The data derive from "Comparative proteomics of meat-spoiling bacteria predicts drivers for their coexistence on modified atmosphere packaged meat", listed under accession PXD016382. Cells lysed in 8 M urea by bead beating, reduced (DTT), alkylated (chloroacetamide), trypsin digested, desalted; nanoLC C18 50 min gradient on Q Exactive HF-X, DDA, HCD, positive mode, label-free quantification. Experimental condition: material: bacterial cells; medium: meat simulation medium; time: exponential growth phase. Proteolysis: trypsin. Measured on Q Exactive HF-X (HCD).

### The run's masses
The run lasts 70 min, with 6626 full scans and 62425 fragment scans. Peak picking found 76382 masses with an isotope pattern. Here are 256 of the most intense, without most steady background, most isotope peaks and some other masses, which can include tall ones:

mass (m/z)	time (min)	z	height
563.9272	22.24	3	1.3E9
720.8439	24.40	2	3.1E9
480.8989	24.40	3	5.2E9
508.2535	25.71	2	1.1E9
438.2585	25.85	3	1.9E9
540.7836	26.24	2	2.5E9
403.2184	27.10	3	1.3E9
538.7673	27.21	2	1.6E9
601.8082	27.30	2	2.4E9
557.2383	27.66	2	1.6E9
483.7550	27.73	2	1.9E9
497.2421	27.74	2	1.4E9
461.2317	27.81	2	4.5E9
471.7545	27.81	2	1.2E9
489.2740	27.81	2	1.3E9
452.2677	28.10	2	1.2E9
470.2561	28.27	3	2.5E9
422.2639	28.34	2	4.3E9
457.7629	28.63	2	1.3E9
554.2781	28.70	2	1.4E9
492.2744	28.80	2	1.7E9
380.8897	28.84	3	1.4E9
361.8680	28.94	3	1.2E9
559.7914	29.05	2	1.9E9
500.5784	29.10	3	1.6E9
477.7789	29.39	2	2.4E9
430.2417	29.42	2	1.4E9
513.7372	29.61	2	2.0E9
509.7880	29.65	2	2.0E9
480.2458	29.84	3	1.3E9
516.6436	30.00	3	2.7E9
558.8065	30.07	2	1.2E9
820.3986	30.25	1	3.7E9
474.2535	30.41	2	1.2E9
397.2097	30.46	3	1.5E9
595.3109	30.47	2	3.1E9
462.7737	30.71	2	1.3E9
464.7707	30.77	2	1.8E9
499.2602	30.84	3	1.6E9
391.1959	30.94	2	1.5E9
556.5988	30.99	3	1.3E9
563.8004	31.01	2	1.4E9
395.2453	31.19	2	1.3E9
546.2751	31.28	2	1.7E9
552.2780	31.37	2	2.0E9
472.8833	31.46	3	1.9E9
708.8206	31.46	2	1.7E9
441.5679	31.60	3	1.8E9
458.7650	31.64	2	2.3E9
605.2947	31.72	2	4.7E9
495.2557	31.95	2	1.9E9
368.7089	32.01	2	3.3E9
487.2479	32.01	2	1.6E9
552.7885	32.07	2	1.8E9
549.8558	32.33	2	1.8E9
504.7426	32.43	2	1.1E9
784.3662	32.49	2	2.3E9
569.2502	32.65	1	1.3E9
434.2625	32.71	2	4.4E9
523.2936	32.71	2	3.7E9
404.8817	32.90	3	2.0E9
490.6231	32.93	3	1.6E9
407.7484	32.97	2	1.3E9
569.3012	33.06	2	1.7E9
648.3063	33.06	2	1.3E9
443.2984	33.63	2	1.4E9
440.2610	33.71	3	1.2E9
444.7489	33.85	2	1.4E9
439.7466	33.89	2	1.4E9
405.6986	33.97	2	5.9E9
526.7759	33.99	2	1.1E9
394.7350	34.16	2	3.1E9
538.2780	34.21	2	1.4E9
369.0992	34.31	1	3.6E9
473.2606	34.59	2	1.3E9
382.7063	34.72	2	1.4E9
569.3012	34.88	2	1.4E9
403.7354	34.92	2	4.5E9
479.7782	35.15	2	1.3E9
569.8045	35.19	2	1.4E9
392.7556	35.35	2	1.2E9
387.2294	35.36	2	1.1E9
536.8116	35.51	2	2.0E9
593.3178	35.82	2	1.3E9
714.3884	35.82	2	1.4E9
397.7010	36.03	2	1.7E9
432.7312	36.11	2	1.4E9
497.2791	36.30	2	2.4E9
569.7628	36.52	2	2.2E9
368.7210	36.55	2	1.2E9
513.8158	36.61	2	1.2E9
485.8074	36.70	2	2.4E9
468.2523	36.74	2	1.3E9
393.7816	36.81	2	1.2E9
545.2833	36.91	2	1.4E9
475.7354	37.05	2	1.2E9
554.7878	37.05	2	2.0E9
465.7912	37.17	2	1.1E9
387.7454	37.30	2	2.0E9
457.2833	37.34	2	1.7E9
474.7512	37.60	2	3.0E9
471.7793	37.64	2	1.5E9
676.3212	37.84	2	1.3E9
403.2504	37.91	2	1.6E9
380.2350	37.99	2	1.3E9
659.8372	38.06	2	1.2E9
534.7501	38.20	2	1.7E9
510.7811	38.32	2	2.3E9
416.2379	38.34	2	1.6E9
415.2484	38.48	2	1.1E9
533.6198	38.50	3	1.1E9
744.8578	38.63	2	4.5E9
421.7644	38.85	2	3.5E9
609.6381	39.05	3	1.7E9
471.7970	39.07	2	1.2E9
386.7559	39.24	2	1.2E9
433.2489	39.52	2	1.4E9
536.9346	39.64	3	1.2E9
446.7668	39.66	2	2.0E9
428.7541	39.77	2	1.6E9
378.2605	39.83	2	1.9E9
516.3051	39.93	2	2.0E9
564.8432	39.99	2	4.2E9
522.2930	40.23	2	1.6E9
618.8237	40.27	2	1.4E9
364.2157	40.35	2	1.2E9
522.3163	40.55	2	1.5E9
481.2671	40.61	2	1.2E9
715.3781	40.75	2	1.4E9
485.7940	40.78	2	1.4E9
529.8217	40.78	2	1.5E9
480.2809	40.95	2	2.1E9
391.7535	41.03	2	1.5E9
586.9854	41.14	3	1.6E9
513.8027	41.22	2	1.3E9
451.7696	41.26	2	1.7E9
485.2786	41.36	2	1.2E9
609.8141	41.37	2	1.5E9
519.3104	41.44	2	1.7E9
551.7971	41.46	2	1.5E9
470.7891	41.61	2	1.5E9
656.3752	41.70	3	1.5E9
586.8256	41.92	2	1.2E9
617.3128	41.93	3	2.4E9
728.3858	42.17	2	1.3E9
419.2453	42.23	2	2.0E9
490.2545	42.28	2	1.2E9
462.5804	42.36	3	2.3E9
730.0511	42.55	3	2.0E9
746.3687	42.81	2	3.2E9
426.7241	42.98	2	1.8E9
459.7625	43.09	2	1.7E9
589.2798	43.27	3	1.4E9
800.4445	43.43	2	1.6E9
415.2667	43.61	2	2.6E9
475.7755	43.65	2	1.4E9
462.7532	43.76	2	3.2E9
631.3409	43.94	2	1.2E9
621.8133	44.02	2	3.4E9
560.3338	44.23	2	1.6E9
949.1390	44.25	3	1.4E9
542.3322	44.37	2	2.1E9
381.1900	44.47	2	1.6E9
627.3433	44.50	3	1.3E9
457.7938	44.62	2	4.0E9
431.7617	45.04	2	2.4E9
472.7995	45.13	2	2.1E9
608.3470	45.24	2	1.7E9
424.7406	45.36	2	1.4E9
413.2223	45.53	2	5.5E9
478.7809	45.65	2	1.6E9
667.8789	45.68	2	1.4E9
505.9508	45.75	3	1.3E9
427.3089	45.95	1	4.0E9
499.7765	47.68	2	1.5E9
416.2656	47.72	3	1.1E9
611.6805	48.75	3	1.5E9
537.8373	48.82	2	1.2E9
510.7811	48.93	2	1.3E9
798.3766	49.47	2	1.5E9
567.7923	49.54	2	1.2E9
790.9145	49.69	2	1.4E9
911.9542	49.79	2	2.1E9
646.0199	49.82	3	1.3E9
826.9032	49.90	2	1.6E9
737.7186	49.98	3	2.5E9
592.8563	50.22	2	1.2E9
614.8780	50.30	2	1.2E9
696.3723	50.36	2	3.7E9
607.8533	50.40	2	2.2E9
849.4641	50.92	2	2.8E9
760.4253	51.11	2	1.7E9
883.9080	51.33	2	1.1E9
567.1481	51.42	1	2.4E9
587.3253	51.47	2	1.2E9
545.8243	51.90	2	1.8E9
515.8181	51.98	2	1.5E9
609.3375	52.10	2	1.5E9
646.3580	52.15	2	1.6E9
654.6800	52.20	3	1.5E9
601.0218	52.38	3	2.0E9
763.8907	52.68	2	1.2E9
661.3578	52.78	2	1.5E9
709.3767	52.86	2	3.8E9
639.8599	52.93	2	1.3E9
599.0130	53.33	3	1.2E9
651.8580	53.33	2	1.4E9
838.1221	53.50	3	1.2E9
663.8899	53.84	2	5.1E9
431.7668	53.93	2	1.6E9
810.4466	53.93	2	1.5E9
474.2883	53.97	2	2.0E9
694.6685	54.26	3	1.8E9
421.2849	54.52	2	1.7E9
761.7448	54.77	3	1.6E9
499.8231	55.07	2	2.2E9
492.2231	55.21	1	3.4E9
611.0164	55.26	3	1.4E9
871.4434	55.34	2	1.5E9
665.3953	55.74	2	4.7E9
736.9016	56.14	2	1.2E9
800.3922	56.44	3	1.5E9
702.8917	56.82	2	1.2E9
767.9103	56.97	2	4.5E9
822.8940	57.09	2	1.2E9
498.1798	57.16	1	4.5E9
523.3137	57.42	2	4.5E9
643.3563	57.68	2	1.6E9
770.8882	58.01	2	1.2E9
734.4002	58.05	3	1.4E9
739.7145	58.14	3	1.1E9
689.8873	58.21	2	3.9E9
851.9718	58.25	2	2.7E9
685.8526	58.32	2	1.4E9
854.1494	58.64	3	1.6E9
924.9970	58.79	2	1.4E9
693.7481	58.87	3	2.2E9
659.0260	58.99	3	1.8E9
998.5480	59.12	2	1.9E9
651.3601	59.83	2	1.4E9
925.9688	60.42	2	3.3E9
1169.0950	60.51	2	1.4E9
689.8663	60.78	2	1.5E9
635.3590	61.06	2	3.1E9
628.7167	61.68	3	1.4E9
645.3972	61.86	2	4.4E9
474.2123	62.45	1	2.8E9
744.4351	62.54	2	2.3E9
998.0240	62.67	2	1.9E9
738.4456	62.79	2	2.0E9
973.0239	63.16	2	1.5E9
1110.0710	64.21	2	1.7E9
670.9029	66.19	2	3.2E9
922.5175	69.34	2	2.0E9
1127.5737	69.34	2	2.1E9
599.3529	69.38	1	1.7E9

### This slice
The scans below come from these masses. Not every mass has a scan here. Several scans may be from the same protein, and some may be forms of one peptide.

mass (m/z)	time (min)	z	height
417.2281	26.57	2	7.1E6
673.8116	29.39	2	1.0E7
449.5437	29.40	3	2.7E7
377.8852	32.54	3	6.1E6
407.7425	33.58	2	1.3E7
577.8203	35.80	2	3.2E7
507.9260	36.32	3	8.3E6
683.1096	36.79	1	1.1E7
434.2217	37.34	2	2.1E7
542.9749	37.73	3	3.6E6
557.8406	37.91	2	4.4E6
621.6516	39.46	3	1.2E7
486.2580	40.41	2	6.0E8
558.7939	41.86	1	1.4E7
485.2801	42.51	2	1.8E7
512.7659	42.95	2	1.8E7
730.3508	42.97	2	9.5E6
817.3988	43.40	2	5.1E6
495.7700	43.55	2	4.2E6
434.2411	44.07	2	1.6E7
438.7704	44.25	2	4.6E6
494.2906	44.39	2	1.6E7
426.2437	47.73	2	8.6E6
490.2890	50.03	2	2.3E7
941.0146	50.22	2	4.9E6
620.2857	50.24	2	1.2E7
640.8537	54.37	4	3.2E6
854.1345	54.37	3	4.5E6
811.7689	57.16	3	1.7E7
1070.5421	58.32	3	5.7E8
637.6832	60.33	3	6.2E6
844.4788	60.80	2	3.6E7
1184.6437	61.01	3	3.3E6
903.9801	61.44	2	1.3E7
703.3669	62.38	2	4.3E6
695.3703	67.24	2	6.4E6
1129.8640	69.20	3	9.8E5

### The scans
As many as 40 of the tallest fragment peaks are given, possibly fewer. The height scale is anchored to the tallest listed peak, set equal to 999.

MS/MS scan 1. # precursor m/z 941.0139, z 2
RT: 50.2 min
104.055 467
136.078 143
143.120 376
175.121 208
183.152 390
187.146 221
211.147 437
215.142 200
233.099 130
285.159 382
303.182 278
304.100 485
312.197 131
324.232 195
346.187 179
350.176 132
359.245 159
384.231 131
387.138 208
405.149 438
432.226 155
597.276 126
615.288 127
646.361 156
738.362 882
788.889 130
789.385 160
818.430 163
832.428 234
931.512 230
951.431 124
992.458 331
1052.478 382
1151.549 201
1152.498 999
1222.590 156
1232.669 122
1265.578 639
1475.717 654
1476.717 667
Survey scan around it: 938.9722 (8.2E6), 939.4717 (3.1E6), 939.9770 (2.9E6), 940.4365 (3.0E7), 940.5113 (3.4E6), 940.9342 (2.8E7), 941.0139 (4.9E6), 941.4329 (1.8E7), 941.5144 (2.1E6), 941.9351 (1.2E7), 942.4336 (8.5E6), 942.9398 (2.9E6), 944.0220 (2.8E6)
Best match: no confident match

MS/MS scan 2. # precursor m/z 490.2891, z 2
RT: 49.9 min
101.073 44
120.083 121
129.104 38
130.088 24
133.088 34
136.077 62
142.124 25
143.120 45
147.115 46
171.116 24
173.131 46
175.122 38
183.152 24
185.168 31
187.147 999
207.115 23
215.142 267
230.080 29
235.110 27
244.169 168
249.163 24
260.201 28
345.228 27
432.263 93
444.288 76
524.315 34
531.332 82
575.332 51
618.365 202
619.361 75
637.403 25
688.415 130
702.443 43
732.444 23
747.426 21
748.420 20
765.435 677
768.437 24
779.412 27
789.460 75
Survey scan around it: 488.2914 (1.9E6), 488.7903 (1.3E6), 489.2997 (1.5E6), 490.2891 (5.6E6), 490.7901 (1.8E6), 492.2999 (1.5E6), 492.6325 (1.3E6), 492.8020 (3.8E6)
Best match: TIFSVSGLR (0.99)
From: GTP cyclohydrolase 1 type 2 homolog (RAK27_04765, A0AAW9JWE0)
Fragment ions: imm F 120.083, GL-CO internal 143.120, GL internal 171.116, y1 175.122, a2 187.147, FS-CO internal 207.115, b2 215.142, FS internal 235.110, y3 345.228, y4 432.263, y5 531.332, y6 618.365, y7-H2O 747.426, y7 765.435

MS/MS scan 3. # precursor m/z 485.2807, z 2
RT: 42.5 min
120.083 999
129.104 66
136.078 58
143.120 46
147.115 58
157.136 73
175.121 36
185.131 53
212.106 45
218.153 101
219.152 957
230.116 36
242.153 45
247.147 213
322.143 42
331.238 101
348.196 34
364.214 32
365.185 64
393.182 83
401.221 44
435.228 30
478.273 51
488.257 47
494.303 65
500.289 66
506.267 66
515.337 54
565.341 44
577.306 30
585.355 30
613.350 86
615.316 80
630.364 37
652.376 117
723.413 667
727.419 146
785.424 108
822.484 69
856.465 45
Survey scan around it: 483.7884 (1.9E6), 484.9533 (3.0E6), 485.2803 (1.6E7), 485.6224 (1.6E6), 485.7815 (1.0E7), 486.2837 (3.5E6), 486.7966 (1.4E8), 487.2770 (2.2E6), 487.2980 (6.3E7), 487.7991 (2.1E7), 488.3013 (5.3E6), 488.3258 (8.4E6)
Best match: FVASAYLAK (0.99)
From: Class I SAM-dependent rRNA methyltransferase (RAK27_01130, A0AAW9JY28)
Fragment ions: imm F 120.083, y1-H2O 129.104, imm Y 136.078, y1 147.115, ASA-H2O internal 212.106, y2 218.153, a2 219.152, ASA internal 230.116, b2 247.147, SAY internal 322.143, y3 331.238, AYL internal 348.196, ASAY internal 393.182, SAYL internal 435.228, y4 494.303, y5 565.341, y6 652.376, y7 723.413, y8 822.484
Likely also present: LAGIDVPER/2 at m/z 485.28, with y1 175.121, b2 185.131, b3 242.153, y3 401.221, y4 500.289, y5 615.316, y7 785.424, y8 856.465

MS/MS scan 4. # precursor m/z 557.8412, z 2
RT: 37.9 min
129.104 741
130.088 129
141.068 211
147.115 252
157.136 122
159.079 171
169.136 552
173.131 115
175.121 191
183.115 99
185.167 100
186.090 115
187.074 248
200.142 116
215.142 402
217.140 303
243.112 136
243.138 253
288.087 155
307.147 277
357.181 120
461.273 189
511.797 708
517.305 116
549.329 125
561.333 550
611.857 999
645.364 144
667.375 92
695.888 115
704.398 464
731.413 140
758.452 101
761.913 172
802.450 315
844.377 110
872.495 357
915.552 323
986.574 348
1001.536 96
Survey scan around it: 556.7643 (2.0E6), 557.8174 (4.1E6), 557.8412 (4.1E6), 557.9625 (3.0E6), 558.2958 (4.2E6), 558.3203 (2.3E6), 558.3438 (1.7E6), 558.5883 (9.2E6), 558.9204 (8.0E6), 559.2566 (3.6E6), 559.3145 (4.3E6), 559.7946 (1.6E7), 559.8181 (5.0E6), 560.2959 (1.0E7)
Best match: KALAENLSLR (0.90)
From: Fumarate hydratase class II (fumC, A0AAW9KD45)
Fragment ions: y1 175.121, b2-NH3 183.115, b2 200.142, p-NH3++ 549.329, y6 731.413, y7 802.450, y9 986.574
Likely also present: LENLQEQIK/2 at m/z 557.82, with y1 147.115, b2 243.138, b3 357.181, y4 517.305, y5 645.364, y6 758.452, y7 872.495, y8 1001.536

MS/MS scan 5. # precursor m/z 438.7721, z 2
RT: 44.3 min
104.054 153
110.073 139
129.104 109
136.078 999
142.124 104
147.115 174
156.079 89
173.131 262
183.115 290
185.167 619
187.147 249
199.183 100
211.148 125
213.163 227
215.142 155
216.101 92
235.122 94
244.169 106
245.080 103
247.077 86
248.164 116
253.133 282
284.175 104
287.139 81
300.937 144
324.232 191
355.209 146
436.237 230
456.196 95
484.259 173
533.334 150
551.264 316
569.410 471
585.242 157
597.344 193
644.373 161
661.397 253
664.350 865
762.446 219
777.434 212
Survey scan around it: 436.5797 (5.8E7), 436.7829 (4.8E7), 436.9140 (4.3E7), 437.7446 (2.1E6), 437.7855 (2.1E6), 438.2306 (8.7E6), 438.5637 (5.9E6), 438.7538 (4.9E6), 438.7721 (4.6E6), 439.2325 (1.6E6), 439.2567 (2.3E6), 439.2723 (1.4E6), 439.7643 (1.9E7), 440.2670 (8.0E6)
Best match: SGYPLLVK (0.90)
From: Class I SAM-dependent rRNA methyltransferase (RAK27_01130, A0AAW9JY28)
Fragment ions: imm Y 136.078, y1 147.115, y5 569.410

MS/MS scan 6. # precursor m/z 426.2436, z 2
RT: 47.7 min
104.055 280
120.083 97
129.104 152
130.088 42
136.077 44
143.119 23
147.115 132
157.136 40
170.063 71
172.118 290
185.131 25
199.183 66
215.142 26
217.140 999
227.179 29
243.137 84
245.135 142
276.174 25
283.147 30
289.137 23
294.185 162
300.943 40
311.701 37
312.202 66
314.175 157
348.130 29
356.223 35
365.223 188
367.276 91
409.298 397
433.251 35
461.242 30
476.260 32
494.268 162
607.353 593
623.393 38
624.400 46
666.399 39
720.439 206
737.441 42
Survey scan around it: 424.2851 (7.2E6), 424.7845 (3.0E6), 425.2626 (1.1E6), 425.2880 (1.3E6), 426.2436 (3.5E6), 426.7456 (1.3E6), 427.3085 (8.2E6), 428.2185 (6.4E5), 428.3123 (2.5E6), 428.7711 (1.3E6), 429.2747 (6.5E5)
Best match: MIIEAFK (0.99)
From: Class I SAM-dependent rRNA methyltransferase (RAK27_01130, A0AAW9JY28)
Fragment ions: imm M 104.055, imm F 120.083, y1-H2O 129.104, y1-NH3 130.088, y1 147.115, II-CO internal 199.183, IE-CO internal 215.142, a2 217.140, II internal 227.179, IE internal 243.137, b2 245.135, y2-H2O 276.174, y2 294.185, IEA internal 314.175, IIE internal 356.223, y3 365.223, IEAF internal 461.242, y4-H2O 476.260, y4 494.268, y5 607.353, y6 720.439

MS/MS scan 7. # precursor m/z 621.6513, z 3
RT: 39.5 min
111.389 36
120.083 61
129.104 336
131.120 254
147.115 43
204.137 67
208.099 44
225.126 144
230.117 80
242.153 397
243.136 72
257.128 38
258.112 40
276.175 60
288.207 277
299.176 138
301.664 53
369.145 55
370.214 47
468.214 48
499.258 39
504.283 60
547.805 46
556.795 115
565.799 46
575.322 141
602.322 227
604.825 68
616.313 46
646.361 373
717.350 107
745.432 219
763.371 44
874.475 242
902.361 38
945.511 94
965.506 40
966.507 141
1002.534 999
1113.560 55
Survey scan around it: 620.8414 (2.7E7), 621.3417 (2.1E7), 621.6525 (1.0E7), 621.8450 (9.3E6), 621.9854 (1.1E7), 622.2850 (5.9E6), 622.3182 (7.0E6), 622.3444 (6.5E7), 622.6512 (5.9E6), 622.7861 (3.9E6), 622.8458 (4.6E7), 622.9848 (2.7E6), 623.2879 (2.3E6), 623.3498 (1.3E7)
Best match: TKEQFEVNGIDPETQK (0.90)
From: Class I SAM-dependent rRNA methyltransferase (RAK27_01130, A0AAW9JY28)
Fragment ions: imm F 120.083, y1-H2O 129.104, y1 147.115, y5++ 301.664, y5 602.322, b5-H2O 616.313, y6 717.350, b6 763.371
Likely also present: LQGAEVAATDLR/2 at m/z 622.35, with b2 242.153, y2 288.207, b3 299.176, b4 370.214, b5 499.258, y4 504.283, y5 575.322, y6 646.361, y7 745.432, y8 874.475, y9 945.511, y10 1002.534

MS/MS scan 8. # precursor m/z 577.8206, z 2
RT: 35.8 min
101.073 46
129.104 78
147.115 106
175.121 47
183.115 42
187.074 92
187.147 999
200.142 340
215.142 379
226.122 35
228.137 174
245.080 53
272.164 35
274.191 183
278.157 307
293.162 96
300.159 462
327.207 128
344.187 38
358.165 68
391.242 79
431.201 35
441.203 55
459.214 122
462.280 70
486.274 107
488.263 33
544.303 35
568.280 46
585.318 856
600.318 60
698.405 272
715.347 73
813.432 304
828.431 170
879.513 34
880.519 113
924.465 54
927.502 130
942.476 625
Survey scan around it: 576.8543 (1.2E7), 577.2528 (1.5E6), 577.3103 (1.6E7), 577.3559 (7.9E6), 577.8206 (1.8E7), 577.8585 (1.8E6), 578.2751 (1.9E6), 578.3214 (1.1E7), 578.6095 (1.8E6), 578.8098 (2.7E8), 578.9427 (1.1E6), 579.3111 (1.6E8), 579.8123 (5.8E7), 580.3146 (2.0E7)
Best match: NLVIDNPQNK (0.99)
From: GTP cyclohydrolase 1 type 2 homolog (RAK27_04765, A0AAW9JWE0)
Fragment ions: imm Q 101.073, y1-H2O 129.104, y1 147.115, a2 200.142, b2 228.137, b3 327.207, y4 486.274, y5 600.318, y6 715.347, y7 828.431, y8 927.502
Likely also present: TLEDLPQNAR/2 at m/z 578.81, with y1 175.121, b2 215.142, b3 344.187, b4 459.214, y4 488.263, y5 585.318, y6 698.405, y7 813.432, y8 942.476

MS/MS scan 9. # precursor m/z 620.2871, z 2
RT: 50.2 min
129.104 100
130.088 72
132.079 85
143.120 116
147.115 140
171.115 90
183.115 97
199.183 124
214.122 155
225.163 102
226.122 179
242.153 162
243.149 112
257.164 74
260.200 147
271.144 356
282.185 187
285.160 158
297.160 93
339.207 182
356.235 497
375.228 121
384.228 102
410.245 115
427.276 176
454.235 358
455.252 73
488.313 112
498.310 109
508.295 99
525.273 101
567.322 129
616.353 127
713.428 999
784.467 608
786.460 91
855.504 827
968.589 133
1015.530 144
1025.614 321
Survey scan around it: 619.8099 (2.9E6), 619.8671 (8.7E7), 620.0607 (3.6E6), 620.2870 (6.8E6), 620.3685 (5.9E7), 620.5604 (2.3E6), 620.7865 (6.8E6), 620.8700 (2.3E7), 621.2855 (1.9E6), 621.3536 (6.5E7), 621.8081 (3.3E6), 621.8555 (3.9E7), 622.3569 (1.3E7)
Best match: NC(+57.02)QFDWLEK (0.60)
From: Class I SAM-dependent rRNA methyltransferase (RAK27_01130, A0AAW9JY28), if the peptide is right
Fragment ions: y1-NH3 130.088, y1 147.115

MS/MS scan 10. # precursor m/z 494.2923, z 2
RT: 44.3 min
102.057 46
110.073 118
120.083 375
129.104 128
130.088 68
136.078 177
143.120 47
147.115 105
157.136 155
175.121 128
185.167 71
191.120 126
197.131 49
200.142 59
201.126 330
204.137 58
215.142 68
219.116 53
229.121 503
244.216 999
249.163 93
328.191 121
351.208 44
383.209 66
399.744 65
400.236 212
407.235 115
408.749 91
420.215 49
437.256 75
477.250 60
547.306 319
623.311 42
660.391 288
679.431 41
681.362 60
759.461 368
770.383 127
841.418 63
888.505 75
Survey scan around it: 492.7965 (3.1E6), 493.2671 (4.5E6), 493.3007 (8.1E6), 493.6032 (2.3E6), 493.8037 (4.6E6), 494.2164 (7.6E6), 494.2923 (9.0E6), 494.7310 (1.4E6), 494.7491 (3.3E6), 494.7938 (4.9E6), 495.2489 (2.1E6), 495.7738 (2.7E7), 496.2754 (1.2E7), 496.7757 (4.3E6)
Best match: VEVIFPQR (0.99)
From: GTP cyclohydrolase 1 type 2 homolog (RAK27_04765, A0AAW9JWE0)
Fragment ions: imm E 102.057, imm F 120.083, y1 175.121, a2 201.126, b2 229.121, b3 328.191, y3-NH3 383.209, y3 400.236, y4 547.306, y5 660.391, y6 759.461, y7 888.505
Likely also present: FAFSEPYK/2 at m/z 494.75, with y1 147.115, b2 219.116, y3 407.235, y5 623.311, y6 770.383, y7 841.418

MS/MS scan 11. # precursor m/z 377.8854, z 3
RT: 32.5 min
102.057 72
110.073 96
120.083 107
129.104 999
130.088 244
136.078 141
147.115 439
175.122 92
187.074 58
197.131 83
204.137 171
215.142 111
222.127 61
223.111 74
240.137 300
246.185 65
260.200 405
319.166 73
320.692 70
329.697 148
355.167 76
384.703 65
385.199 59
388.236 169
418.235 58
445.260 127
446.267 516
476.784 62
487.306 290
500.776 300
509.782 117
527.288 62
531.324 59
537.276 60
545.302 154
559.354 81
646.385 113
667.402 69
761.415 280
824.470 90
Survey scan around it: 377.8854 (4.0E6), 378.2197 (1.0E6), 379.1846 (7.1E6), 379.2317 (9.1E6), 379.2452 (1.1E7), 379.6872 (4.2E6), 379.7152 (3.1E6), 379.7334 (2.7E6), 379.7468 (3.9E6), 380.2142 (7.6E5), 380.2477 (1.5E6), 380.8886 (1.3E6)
Best match: IEKDSLGEIK (0.99)
From: Fumarate hydratase class II (fumC, A0AAW9KD45)
Fragment ions: imm E 102.057, y1-H2O 129.104, y1-NH3 130.088, y1 147.115, GE internal 187.074, a2 215.142, y2 260.200, y8++ 445.260, y4 446.267, y9-H2O++ 500.776, y9++ 509.782, y5 559.354, y6 646.385, y7 761.415

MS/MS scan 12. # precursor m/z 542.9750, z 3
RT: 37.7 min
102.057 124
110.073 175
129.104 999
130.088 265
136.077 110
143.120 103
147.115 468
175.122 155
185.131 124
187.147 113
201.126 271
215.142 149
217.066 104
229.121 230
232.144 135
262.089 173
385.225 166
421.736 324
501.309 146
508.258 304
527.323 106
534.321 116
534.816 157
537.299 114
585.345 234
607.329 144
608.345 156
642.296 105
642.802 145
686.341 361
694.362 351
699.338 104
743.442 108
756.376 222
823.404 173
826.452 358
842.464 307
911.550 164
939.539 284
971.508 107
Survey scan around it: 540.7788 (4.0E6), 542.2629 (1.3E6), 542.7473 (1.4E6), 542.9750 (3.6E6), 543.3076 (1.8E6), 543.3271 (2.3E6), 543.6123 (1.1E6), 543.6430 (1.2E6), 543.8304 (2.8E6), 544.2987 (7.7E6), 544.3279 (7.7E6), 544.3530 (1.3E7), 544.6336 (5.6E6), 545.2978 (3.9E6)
Best match: KLAETIEPHIQYGK (0.90)
From: Coproporphyrinogen III oxidase (hemG, A0AAW9K0S5)
Fragment ions: imm E 102.057, imm H 110.073, y1-H2O 129.104, y1-NH3 130.088, imm Y 136.077, y1 147.115, y7++ 421.736, p-NH3+++ 537.299, y5 608.345, y7 842.464, y8 971.508
Likely also present: RIDSLPSGLK/2 at m/z 543.33, with b3 385.225, y5 501.309, b5 585.345, b8 826.452, b9 939.539

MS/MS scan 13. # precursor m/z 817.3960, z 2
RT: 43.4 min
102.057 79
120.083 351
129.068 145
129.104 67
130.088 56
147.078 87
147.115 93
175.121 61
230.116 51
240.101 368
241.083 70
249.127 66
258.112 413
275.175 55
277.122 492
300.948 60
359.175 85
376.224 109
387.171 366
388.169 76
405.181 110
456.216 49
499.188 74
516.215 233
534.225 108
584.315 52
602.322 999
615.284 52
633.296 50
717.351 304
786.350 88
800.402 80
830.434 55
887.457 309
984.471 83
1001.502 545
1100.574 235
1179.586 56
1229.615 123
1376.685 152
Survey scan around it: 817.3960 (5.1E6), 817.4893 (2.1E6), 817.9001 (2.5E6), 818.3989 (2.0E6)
Against scan 7, this peptide measures about 229.15 Da lighter. Recurring here: that scan's y1, y5 and y6. Moved by the same mass: that scan's b6 to 534.225 (b4 here).
Best match: EQFEVNGIDPETQK (0.90)
From: Class I SAM-dependent rRNA methyltransferase (RAK27_01130, A0AAW9JY28)
Fragment ions: a1 102.057, imm F 120.083, y1-H2O 129.104, y1-NH3 130.088, y1 147.115, a2 230.116, b2-H2O 240.101, b2-NH3 241.083, FE-CO internal 249.127, b2 258.112, y2 275.175, FE internal 277.122, y3 376.224, b3-H2O 387.171, b3 405.181, PETQ internal 456.216, b4-H2O 516.215, b4 534.225, y5-H2O 584.315, y5 602.322, b5-H2O 615.284, b5 633.296, y6 717.351, b7-H2O 786.350, y7 830.434, y8 887.457, y9-NH3 984.471, y9 1001.502, y10 1100.574, y11 1229.615, y12 1376.685

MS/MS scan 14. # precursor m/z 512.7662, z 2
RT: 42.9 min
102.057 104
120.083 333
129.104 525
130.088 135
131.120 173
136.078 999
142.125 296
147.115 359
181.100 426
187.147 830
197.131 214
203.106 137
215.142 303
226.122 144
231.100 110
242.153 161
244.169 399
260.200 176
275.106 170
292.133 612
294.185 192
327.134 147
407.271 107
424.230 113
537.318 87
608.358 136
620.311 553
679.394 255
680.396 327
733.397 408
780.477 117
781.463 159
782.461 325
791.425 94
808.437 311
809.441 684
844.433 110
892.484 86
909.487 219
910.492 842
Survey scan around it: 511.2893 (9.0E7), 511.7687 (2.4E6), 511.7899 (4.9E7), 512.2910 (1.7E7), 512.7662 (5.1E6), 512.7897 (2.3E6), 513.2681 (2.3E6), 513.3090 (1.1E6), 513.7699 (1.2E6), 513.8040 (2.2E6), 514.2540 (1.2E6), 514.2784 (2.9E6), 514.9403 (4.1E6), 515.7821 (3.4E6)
Best match: YQLPNDFK (0.99)
From: Class I SAM-dependent rRNA methyltransferase (RAK27_01130, A0AAW9JY28)
Fragment ions: imm F 120.083, y1-H2O 129.104, y1-NH3 130.088, imm Y 136.078, y1 147.115, b2-NH3 275.106, b2 292.133, y2 294.185, PND internal 327.134, y5 620.311, y6 733.397, y7-NH3 844.433

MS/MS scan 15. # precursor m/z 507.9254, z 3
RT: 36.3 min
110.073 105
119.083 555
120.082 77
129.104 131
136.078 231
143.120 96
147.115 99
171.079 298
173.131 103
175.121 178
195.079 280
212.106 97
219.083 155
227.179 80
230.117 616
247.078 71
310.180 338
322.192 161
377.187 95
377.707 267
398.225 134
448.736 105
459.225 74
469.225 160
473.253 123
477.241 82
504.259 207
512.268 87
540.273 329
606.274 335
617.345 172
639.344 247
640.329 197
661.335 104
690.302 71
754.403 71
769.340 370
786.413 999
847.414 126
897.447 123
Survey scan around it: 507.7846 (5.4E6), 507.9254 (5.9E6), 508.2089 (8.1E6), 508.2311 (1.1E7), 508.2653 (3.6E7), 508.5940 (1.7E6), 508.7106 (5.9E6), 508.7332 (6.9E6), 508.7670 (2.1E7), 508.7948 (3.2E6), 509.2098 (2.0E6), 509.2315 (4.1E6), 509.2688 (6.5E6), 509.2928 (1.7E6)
Best match: VANDKFWGAQTER (0.90)
From: Fumarate hydratase class II (fumC, A0AAW9KD45)
Fragment ions: imm F 120.082, a2 143.120, y1 175.121, y6 661.335, y7 847.414

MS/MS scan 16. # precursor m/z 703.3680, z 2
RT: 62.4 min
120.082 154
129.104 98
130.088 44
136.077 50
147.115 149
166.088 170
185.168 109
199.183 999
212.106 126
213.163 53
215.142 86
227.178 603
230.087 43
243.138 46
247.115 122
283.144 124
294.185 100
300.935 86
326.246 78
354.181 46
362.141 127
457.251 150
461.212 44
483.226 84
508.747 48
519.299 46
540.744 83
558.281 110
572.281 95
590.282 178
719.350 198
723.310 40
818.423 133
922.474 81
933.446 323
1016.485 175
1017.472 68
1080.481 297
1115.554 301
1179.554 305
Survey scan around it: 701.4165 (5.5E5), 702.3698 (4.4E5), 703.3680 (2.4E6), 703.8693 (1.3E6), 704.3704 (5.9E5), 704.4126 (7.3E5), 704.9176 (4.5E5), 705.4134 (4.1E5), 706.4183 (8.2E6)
Best match: IIVM(+15.99)DVFDYFK (0.99)
From: Class I SAM-dependent rRNA methyltransferase (RAK27_01130, A0AAW9JY28)
Fragment ions: imm F 120.082, y1-H2O 129.104, y1-NH3 130.088, imm Y 136.077, y1 147.115, IV-CO internal 185.168, a2 199.183, IV internal 213.163, b2 227.178, VM(+15.99) internal 247.115, y2 294.185, b3 326.246, VM(+15.99)D internal 362.141, y3 457.251, VM(+15.99)DV internal 461.212, y8-CH4SO++ 508.747, y8++ 540.744, y9-CH4SO++ 558.281, y4 572.281, y9++ 590.282, y5 719.350, y6 818.423, y7 933.446, y8-CH4SO 1016.485, y8 1080.481, y9-CH4SO 1115.554, y9 1179.554

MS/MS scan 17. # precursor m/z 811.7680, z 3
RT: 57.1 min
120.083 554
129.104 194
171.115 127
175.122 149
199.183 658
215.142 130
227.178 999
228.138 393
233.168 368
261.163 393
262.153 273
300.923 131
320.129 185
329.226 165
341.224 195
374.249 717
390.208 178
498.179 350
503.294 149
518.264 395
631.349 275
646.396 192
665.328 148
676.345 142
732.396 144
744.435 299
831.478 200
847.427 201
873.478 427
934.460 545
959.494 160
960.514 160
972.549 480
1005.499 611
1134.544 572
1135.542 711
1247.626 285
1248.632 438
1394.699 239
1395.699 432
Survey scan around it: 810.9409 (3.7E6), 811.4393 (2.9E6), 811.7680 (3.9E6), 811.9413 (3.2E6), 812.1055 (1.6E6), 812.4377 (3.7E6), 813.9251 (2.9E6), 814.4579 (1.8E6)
Best match: GDFVKEPSVTEGTLVELIDQQK as its M+1 isotope (0.90)
From: Class I SAM-dependent rRNA methyltransferase (RAK27_01130, A0AAW9JY28)
Fragment ions: imm F 120.083, y1-H2O 129.104, b3 320.129, y4 518.264, y5 631.349, b13-H2O++ 665.328, b6 676.345, y6 744.435, y7 873.478, b9 959.494, y8 972.549

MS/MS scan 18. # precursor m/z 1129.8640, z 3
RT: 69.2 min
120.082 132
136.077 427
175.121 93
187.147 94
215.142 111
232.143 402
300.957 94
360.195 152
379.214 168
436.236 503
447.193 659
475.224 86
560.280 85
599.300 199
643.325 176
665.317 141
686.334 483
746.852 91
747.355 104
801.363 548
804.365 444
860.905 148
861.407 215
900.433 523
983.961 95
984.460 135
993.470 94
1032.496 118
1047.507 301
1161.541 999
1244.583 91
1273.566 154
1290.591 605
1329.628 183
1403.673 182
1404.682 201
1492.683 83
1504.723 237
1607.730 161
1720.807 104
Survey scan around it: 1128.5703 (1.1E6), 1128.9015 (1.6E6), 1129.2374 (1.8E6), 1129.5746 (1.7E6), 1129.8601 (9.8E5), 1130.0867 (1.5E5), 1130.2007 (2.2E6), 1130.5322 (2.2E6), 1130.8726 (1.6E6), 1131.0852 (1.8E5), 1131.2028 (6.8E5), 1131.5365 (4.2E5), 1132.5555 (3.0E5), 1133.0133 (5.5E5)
Best match: ALFSSHPYEEPAYDLYTIENFVDSYGFGR (0.90)
From: GTP cyclohydrolase 1 type 2 homolog (RAK27_04765, A0AAW9JWE0)
Fragment ions: imm F 120.082, imm Y 136.077, y1 175.121, TI-CO internal 187.147, TI internal 215.142, y2 232.143, y3 379.214, y4 436.236, PAYD internal 447.193, PAYDL internal 560.280, y5 599.300, b6 643.325, b12++ 665.317, y6 686.334, b13++ 746.852, b13++ 13C 747.355, y7 801.363, b14++ 804.365, b15++ 860.905, b15++ 13C 861.407, y8 900.433, b17-H2O++ 983.961, b17-H2O++ 13C 984.460, b9 1032.496, y9 1047.507, b10 1161.541, b21++ 1244.583, y11-NH3 1273.566, y11 1290.591, b12 1329.628, y12 1403.673, y12 13C 1404.682, b13 1492.683, y13 1504.723, b14 1607.730, b15 1720.807

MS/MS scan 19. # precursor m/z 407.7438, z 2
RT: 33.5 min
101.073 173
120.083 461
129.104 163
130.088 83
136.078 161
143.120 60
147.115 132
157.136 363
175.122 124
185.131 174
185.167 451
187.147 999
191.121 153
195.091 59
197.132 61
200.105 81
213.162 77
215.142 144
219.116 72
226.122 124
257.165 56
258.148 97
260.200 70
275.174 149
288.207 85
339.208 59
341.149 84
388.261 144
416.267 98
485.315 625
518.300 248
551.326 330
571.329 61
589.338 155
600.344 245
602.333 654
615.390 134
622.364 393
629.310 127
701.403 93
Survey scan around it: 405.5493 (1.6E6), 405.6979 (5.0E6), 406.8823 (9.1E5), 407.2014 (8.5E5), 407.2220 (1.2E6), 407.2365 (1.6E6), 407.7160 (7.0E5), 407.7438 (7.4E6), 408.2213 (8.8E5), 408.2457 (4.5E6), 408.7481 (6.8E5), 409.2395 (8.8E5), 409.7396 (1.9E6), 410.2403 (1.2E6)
Best match: TLDPQIK (0.99)
From: Fumarate hydratase class II (fumC, A0AAW9KD45)
Fragment ions: imm Q 101.073, y1-H2O 129.104, y1-NH3 130.088, y1 147.115, a2 187.147, b2-H2O 197.132, b2 215.142, y2 260.200, PQI internal 339.208, DPQ internal 341.149, y3 388.261, y4 485.315, y5 600.344

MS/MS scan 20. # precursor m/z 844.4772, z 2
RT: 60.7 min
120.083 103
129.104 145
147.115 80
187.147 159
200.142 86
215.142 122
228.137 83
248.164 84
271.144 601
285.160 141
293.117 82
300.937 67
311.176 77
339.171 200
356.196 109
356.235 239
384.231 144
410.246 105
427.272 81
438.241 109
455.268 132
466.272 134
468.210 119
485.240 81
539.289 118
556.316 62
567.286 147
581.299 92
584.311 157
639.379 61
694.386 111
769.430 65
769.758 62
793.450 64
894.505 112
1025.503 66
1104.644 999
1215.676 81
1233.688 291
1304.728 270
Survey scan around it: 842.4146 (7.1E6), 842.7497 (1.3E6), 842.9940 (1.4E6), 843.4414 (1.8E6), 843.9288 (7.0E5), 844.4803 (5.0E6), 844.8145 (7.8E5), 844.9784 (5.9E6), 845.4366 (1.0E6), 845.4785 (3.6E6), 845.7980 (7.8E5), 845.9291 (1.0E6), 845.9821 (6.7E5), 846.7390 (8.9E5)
Best match: VGNLAEPITVLDFATK (0.99)
From: GTP cyclohydrolase 1 type 2 homolog (RAK27_04765, A0AAW9JWE0)
Fragment ions: imm F 120.083, a2 129.104, y1 147.115, IT-CO internal 187.147, NL-CO internal 200.142, IT internal 215.142, NL internal 228.137, y2 248.164, b3 271.144, GNL internal 285.160, GNLA internal 356.196, a4 356.235, b4 384.231, a5 427.272, b5-NH3 438.241, b5 455.268, y4 466.272, a6 556.316, b6-NH3 567.286, y5 581.299, b6 584.311, PITVLD internal 639.379, y6 694.386, y7 793.450, y8 894.505, y10 1104.644, y11-H2O 1215.676, y11 1233.688, y12 1304.728

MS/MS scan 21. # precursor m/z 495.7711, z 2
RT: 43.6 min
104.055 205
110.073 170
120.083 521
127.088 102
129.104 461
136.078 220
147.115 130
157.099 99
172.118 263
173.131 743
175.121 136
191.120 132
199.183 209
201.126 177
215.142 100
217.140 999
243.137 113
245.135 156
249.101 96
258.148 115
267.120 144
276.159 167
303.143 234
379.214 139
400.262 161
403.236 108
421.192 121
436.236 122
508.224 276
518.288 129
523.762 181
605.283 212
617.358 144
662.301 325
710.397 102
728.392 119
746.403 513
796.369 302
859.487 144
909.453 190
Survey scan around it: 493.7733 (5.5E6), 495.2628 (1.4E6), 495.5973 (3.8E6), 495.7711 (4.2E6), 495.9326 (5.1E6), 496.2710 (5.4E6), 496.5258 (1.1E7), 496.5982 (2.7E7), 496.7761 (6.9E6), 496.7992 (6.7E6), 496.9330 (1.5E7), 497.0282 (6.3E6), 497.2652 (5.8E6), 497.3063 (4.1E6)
Best match: MIEVLEEK (0.99)
From: Fumarate hydratase class II (fumC, A0AAW9KD45)
Fragment ions: imm M 104.055, y1-H2O 129.104, y1 147.115, a2 217.140, b2 245.135, y2-H2O 258.148, y2 276.159, y4 518.288, y5 617.358, y6-H2O 728.392, y6 746.403, y7 859.487

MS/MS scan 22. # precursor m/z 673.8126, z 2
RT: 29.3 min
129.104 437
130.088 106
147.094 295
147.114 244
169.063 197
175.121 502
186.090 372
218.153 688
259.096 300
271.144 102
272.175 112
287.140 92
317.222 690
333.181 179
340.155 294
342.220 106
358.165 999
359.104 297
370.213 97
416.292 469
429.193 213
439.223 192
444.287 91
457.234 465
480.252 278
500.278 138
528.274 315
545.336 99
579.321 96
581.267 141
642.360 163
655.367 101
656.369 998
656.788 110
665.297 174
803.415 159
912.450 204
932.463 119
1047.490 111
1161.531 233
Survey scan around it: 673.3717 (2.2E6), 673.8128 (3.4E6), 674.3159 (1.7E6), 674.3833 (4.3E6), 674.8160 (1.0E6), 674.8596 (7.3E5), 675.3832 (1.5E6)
Best match: GQNDESHVFGEK (0.99)
From: Class I SAM-dependent rRNA methyltransferase (RAK27_01130, A0AAW9JY28)
Fragment ions: y1-H2O 129.104, y1-NH3 130.088, y1 147.114, b2-NH3 169.063, b2 186.090, y3 333.181, y4 480.252, y5 579.321, y10++ 581.267, p-NH3++ 665.297, y7 803.415, y8 932.463, y9 1047.490, y10 1161.531

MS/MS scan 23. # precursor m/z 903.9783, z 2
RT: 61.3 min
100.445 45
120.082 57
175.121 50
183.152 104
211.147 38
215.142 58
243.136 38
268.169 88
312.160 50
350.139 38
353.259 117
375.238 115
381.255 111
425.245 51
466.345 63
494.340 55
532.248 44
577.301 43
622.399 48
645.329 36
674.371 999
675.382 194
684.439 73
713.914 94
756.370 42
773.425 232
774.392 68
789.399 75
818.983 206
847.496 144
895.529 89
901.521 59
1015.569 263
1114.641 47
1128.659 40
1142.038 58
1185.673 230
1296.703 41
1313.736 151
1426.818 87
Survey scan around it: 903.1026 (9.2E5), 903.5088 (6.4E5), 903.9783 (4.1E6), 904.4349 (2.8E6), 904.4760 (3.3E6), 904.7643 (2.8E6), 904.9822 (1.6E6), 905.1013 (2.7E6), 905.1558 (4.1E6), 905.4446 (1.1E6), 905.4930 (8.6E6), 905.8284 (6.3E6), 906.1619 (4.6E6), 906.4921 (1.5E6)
Best match: ELSFDTVIIDPPSFAR (0.90)
From: Class I SAM-dependent rRNA methyltransferase (RAK27_01130, A0AAW9JY28)
Fragment ions: imm F 120.082, y1 175.121, a2 215.142, b2 243.136, b3-H2O 312.160, SFD internal 350.139, y6 674.371, y14-NH3++ 774.392, y7 789.399, y9 1015.569, y10 1114.641

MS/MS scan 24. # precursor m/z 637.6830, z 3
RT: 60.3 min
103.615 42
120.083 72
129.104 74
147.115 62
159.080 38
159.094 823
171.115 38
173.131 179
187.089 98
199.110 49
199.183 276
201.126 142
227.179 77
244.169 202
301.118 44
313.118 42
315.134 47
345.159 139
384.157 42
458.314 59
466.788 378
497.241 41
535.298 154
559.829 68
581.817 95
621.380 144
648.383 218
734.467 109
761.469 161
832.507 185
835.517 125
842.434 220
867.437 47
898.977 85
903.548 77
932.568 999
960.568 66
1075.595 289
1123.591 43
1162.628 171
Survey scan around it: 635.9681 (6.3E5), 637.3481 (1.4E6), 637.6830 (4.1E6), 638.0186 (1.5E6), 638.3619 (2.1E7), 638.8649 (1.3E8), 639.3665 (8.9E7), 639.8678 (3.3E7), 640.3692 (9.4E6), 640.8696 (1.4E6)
Best match: ILGNEFIQKFEEFAPK as its M+1 isotope (0.90)
From: GTP cyclohydrolase 1 type 2 homolog (RAK27_04765, A0AAW9JWE0)
Fragment ions: imm F 120.083, y1-H2O 129.104, y1 147.115, a2 199.183, b2 227.179, y2 244.169, y14++ 842.434, y7 867.437, y15++ 898.977, y9 1123.591

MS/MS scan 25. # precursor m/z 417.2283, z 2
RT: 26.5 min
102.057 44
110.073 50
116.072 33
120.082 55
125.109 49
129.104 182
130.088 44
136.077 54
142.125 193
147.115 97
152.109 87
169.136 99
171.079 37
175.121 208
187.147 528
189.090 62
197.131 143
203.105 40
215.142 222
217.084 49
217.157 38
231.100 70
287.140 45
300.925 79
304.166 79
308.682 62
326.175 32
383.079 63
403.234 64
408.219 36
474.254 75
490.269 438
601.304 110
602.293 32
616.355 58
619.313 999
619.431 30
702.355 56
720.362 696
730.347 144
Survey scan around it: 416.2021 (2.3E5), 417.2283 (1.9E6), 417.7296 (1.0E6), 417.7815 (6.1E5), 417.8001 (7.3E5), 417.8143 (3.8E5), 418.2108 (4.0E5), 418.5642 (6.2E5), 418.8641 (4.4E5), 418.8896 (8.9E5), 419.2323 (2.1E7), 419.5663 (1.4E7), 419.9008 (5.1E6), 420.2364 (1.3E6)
Best match: LTESVER (0.98)
From: GTP cyclohydrolase 1 type 2 homolog (RAK27_04765, A0AAW9JWE0)
Fragment ions: imm E 102.057, y1 175.121, a2 187.147, ES-CO internal 189.090, b2-H2O 197.131, TE-CO internal 203.105, b2 215.142, ES internal 217.084, TE internal 231.100, y2-NH3 287.140, y2 304.166, b3-H2O 326.175, y3 403.234, p-H2O++ 408.219, y4 490.269, y5-H2O 601.304, y5 619.313, y6-H2O 702.355, y6 720.362

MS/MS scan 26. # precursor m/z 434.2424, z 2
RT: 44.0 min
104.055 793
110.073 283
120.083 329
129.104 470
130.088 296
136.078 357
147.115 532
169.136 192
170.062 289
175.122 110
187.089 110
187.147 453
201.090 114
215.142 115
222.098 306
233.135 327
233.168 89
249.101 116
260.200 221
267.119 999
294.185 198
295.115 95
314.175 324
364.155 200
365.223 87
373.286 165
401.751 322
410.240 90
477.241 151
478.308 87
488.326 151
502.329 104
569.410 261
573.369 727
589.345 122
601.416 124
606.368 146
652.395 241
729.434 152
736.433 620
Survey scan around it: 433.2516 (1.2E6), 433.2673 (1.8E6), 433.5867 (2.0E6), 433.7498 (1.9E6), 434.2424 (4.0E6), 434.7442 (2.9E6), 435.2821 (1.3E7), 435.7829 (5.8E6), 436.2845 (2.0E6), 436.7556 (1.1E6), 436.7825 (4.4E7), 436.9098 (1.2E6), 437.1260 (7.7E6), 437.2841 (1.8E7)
Best match: MYAELLK (0.99)
From: GTP cyclohydrolase 1 type 2 homolog (RAK27_04765, A0AAW9JWE0)
Fragment ions: imm M 104.055, y1-H2O 129.104, y1-NH3 130.088, imm Y 136.078, y1 147.115, AE internal 201.090, y2 260.200, a2 267.119, b2 295.115, AEL internal 314.175, YAE internal 364.155, y3 373.286, YAEL internal 477.241, y4 502.329, y5 573.369, y6 736.433

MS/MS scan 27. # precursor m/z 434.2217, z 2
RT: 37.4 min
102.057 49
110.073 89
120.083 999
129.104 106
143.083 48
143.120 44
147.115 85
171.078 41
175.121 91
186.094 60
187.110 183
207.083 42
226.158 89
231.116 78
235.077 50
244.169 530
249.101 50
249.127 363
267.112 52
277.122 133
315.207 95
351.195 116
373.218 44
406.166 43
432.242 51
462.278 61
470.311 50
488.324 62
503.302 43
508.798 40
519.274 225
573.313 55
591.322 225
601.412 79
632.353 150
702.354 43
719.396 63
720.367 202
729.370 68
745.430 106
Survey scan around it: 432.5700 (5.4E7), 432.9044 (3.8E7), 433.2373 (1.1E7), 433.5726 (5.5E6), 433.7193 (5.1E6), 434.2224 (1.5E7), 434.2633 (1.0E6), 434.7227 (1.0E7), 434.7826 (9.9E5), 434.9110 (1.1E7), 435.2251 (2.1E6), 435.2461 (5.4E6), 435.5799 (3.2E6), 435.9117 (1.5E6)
Best match: FEEFAPK (0.99)
From: GTP cyclohydrolase 1 type 2 homolog (RAK27_04765, A0AAW9JWE0)
Fragment ions: imm E 102.057, imm F 120.083, y1-H2O 129.104, y1 147.115, y2-H2O 226.158, y2 244.169, a2 249.127, b2 277.122, y3 315.207, b3 406.166, y4 462.278, y5-H2O 573.313, y5 591.322, y6-H2O 702.354, y6 720.367

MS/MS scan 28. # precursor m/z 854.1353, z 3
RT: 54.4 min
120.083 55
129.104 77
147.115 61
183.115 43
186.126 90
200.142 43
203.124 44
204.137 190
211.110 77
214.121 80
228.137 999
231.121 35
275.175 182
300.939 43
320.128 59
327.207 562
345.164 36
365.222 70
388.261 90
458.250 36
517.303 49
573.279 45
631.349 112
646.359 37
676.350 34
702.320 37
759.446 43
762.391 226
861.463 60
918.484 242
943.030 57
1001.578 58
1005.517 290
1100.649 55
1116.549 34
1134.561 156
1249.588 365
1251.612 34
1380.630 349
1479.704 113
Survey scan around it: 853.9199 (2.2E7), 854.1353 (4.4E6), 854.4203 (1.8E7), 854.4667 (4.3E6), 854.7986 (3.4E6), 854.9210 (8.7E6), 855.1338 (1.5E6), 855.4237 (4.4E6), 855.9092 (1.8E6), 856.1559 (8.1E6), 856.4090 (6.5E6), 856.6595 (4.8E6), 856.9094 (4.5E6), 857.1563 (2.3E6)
Best match: GDFVKEPSVTEGTLVELIDQQKK (0.90)
From: Class I SAM-dependent rRNA methyltransferase (RAK27_01130, A0AAW9JY28)
Fragment ions: imm F 120.083, y1-H2O 129.104, y1 147.115, b3 320.128, y5 646.359, y6 759.446, y17++ 943.030, y8 1001.578, y9 1100.649
Likely also present: INVMDESGVMNELAGK/2 at m/z 853.92, with y2 204.137, b2 228.137, y3 275.175, b3 327.207, y4 388.261, b4 458.250, y5 517.303, b5 573.279, y6 631.349, b6 702.320, y7 762.391, y8 861.463, y9 918.484, y10 1005.517, y11 1134.561, y12 1249.588, y13 1380.630, y14 1479.704

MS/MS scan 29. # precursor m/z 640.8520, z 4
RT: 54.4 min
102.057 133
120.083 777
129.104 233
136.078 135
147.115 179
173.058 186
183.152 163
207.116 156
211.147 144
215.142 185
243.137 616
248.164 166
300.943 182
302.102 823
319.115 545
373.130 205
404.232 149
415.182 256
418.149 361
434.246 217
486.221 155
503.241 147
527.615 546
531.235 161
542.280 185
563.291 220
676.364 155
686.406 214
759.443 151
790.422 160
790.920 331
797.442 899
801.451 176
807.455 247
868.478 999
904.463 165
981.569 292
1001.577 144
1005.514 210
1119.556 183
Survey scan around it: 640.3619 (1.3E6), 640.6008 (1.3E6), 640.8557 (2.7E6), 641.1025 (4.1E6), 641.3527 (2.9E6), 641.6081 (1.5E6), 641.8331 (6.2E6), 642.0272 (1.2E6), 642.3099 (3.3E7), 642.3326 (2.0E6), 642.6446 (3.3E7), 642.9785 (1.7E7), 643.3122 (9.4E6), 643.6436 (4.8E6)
The same neutral mass as scan 28, at another charge and at about the same time. Recurring here: that scan's y1, y6 and y8.
Best match: GDFVKEPSVTEGTLVELIDQQKK (0.90)
From: Class I SAM-dependent rRNA methyltransferase (RAK27_01130, A0AAW9JY28)
Fragment ions: imm E 102.057, imm F 120.083, y1-H2O 129.104, y1 147.115, b2 173.058, y12++ 686.406, y6 759.443, y14++ 801.451, y8 1001.577
Likely also present: DGEIAGVVFGYR/2 at m/z 641.83, with b3 302.102, y4 542.280, y7 797.442, y8 868.478, y9 981.569

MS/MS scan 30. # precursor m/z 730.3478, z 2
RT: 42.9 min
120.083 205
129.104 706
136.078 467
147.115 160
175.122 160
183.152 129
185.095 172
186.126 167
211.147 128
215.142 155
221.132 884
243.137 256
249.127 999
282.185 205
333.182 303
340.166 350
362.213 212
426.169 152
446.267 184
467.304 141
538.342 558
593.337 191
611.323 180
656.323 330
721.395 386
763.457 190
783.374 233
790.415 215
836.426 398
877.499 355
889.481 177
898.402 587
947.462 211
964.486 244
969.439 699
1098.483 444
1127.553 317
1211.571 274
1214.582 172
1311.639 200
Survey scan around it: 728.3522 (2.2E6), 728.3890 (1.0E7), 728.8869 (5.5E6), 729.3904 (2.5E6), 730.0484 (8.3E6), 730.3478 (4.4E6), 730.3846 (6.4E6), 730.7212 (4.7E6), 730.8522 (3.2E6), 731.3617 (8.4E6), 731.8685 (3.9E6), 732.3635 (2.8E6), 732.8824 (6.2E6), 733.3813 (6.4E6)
Best match: TFLEAN(+0.98)GDTTAYR (0.99)
From: Class I SAM-dependent rRNA methyltransferase (RAK27_01130, A0AAW9JY28)
Fragment ions: imm F 120.083, imm Y 136.078, y1 175.122, LE-CO internal 215.142, a2 221.132, LE internal 243.137, b2 249.127, b3 362.213, y5 611.323, y7 783.374, y8 898.402, y9 969.439, y10 1098.483, y11 1211.571

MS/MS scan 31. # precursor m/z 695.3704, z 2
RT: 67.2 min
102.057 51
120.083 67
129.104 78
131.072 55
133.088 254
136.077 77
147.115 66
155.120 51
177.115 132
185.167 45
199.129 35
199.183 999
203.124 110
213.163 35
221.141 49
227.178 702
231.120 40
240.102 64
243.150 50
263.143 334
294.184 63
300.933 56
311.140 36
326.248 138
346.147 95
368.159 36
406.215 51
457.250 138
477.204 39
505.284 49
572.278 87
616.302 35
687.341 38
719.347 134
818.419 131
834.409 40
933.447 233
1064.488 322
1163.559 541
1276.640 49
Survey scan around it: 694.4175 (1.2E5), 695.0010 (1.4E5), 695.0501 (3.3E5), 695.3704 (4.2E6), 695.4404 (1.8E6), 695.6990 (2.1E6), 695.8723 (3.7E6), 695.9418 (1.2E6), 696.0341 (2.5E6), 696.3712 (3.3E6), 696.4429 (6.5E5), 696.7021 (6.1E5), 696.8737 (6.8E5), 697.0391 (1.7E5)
Compared with scan 16, the neutral mass is about 16.00 Da lighter. Recurring here: scan 16's b3, y1, y2, y3, y4, y5, y6 and y7. Shifted by that mass: scan 16's y8 to 1064.488, y9 to 1163.559.
Best match: IIVMDVFDYFK (0.99)
From: Class I SAM-dependent rRNA methyltransferase (RAK27_01130, A0AAW9JY28)
Fragment ions: imm F 120.083, y1-H2O 129.104, imm Y 136.077, y1 147.115, IV-CO internal 185.167, a2 199.183, VM-CO internal 203.124, IV internal 213.163, b2 227.178, VM internal 231.120, y2 294.184, b3 326.248, VMD internal 346.147, y3 457.250, DVFD internal 477.204, y4 572.278, y5 719.347, y6 818.419, y7 933.447, y8 1064.488, y9 1163.559, y10 1276.640

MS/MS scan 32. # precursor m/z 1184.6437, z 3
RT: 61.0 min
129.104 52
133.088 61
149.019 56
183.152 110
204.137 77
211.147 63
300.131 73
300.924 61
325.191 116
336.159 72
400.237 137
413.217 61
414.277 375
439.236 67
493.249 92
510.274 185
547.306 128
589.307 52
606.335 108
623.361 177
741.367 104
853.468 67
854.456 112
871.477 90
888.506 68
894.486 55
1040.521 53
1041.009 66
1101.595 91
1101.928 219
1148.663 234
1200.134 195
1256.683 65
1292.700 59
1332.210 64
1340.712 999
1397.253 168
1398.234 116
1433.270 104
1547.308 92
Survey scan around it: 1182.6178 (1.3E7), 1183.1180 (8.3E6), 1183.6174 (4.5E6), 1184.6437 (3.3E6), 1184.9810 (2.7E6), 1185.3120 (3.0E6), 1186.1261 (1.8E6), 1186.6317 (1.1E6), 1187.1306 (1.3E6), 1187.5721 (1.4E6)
Best match: FTPINNALPAIGELNQAEEVNEAKVEVIFPQR as its M+1 isotope (0.60)
From: GTP cyclohydrolase 1 type 2 homolog (RAK27_04765, A0AAW9JWE0), if the peptide is right
Fragment ions: PI-CO internal 183.152, PI internal 211.147, PIN internal 325.191, y3 400.237, INNA internal 413.217, PINN internal 439.236, PINNA internal 510.274, y4 547.306, PINNAL internal 623.361, b7-NH3 741.367, b8-H2O 853.468, b8-NH3 854.456, b8 871.477, y7 888.506, y30+++ 1101.595, y30+++ 13C 1101.928, y21++ 1200.134, y22++ 1256.683, b25++ 1332.210, y24++ 1340.712, y25++ 1397.253

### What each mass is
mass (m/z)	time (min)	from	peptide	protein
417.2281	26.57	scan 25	LTESVER	GTP cyclohydrolase 1 type 2 homolog (A0AAW9JWE0)
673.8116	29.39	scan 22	GQNDESHVFGEK	Class I SAM-dependent rRNA methyltransferase (A0AAW9JY28)
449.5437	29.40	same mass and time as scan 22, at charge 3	GQNDESHVFGEK	Class I SAM-dependent rRNA methyltransferase (A0AAW9JY28)
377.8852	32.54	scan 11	IEKDSLGEIK	fumC
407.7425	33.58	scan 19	TLDPQIK	fumC
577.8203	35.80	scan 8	NLVIDNPQNK	GTP cyclohydrolase 1 type 2 homolog (A0AAW9JWE0)
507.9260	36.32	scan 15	VANDKFWGAQTER	fumC
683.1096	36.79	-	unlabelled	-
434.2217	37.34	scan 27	FEEFAPK	GTP cyclohydrolase 1 type 2 homolog (A0AAW9JWE0)
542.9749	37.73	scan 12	KLAETIEPHIQYGK	hemG
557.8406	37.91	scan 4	KALAENLSLR	fumC
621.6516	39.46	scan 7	TKEQFEVNGIDPETQK	Class I SAM-dependent rRNA methyltransferase (A0AAW9JY28)
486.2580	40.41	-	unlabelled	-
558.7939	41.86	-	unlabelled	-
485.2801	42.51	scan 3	FVASAYLAK	Class I SAM-dependent rRNA methyltransferase (A0AAW9JY28)
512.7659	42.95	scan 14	YQLPNDFK	Class I SAM-dependent rRNA methyltransferase (A0AAW9JY28)
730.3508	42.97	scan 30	TFLEAN(+0.98)GDTTAYR	Class I SAM-dependent rRNA methyltransferase (A0AAW9JY28)
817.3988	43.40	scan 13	EQFEVNGIDPETQK	Class I SAM-dependent rRNA methyltransferase (A0AAW9JY28)
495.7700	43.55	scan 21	MIEVLEEK	fumC
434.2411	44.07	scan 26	MYAELLK	GTP cyclohydrolase 1 type 2 homolog (A0AAW9JWE0)
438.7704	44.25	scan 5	SGYPLLVK	Class I SAM-dependent rRNA methyltransferase (A0AAW9JY28)
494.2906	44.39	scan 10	VEVIFPQR	GTP cyclohydrolase 1 type 2 homolog (A0AAW9JWE0)
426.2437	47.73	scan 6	MIIEAFK	Class I SAM-dependent rRNA methyltransferase (A0AAW9JY28)
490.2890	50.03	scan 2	TIFSVSGLR	GTP cyclohydrolase 1 type 2 homolog (A0AAW9JWE0)
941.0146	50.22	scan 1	unlabelled	-
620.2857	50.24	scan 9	NC(+57.02)QFDWLEK (uncertain)	Class I SAM-dependent rRNA methyltransferase (A0AAW9JY28), if the peptide is right
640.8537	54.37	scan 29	GDFVKEPSVTEGTLVELIDQQKK	Class I SAM-dependent rRNA methyltransferase (A0AAW9JY28)
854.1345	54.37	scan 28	GDFVKEPSVTEGTLVELIDQQKK	Class I SAM-dependent rRNA methyltransferase (A0AAW9JY28)
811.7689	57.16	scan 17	GDFVKEPSVTEGTLVELIDQQK as its M+1 isotope	Class I SAM-dependent rRNA methyltransferase (A0AAW9JY28)
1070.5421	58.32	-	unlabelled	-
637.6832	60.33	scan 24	ILGNEFIQKFEEFAPK as its M+1 isotope	GTP cyclohydrolase 1 type 2 homolog (A0AAW9JWE0)
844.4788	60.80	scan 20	VGNLAEPITVLDFATK	GTP cyclohydrolase 1 type 2 homolog (A0AAW9JWE0)
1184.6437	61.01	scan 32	FTPINNALPAIGELNQAEEVNEAKVEVIFPQR as its M+1 isotope (uncertain)	GTP cyclohydrolase 1 type 2 homolog (A0AAW9JWE0), if the peptide is right
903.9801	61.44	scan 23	ELSFDTVIIDPPSFAR	Class I SAM-dependent rRNA methyltransferase (A0AAW9JY28)
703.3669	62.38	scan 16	IIVM(+15.99)DVFDYFK	Class I SAM-dependent rRNA methyltransferase (A0AAW9JY28)
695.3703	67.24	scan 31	IIVMDVFDYFK	Class I SAM-dependent rRNA methyltransferase (A0AAW9JY28)
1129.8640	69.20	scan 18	ALFSSHPYEEPAYDLYTIENFVDSYGFGR	GTP cyclohydrolase 1 type 2 homolog (A0AAW9JWE0)

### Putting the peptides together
- Scans 2, 8, 10, 18, 20, 24, 25, 26 and 27: 9 peptides of GTP cyclohydrolase 1 type 2 homolog (RAK27_04765, A0AAW9JWE0). These scans cover residues 4-19, 77-93, 204-263 and 266-274 of its 374 residues. Scan 32 may belong here too.
- Scans 3, 5, 6, 7, 13, 14, 16, 17, 22, 23, 28, 29, 30 and 31: 12 peptides of Class I SAM-dependent rRNA methyltransferase (RAK27_01130, A0AAW9JY28). These scans cover residues 16-55, 89-101, 137-143, 162-173, 255-281, 287-302 and 366-373 of its 392 residues. Scan 9 may belong here too.
- Scans 4, 11, 15, 19 and 21: 5 peptides of Fumarate hydratase class II (fumC, A0AAW9KD45). These scans cover residues 10-32, 68-74, 168-175 and 428-437 of its 461 residues.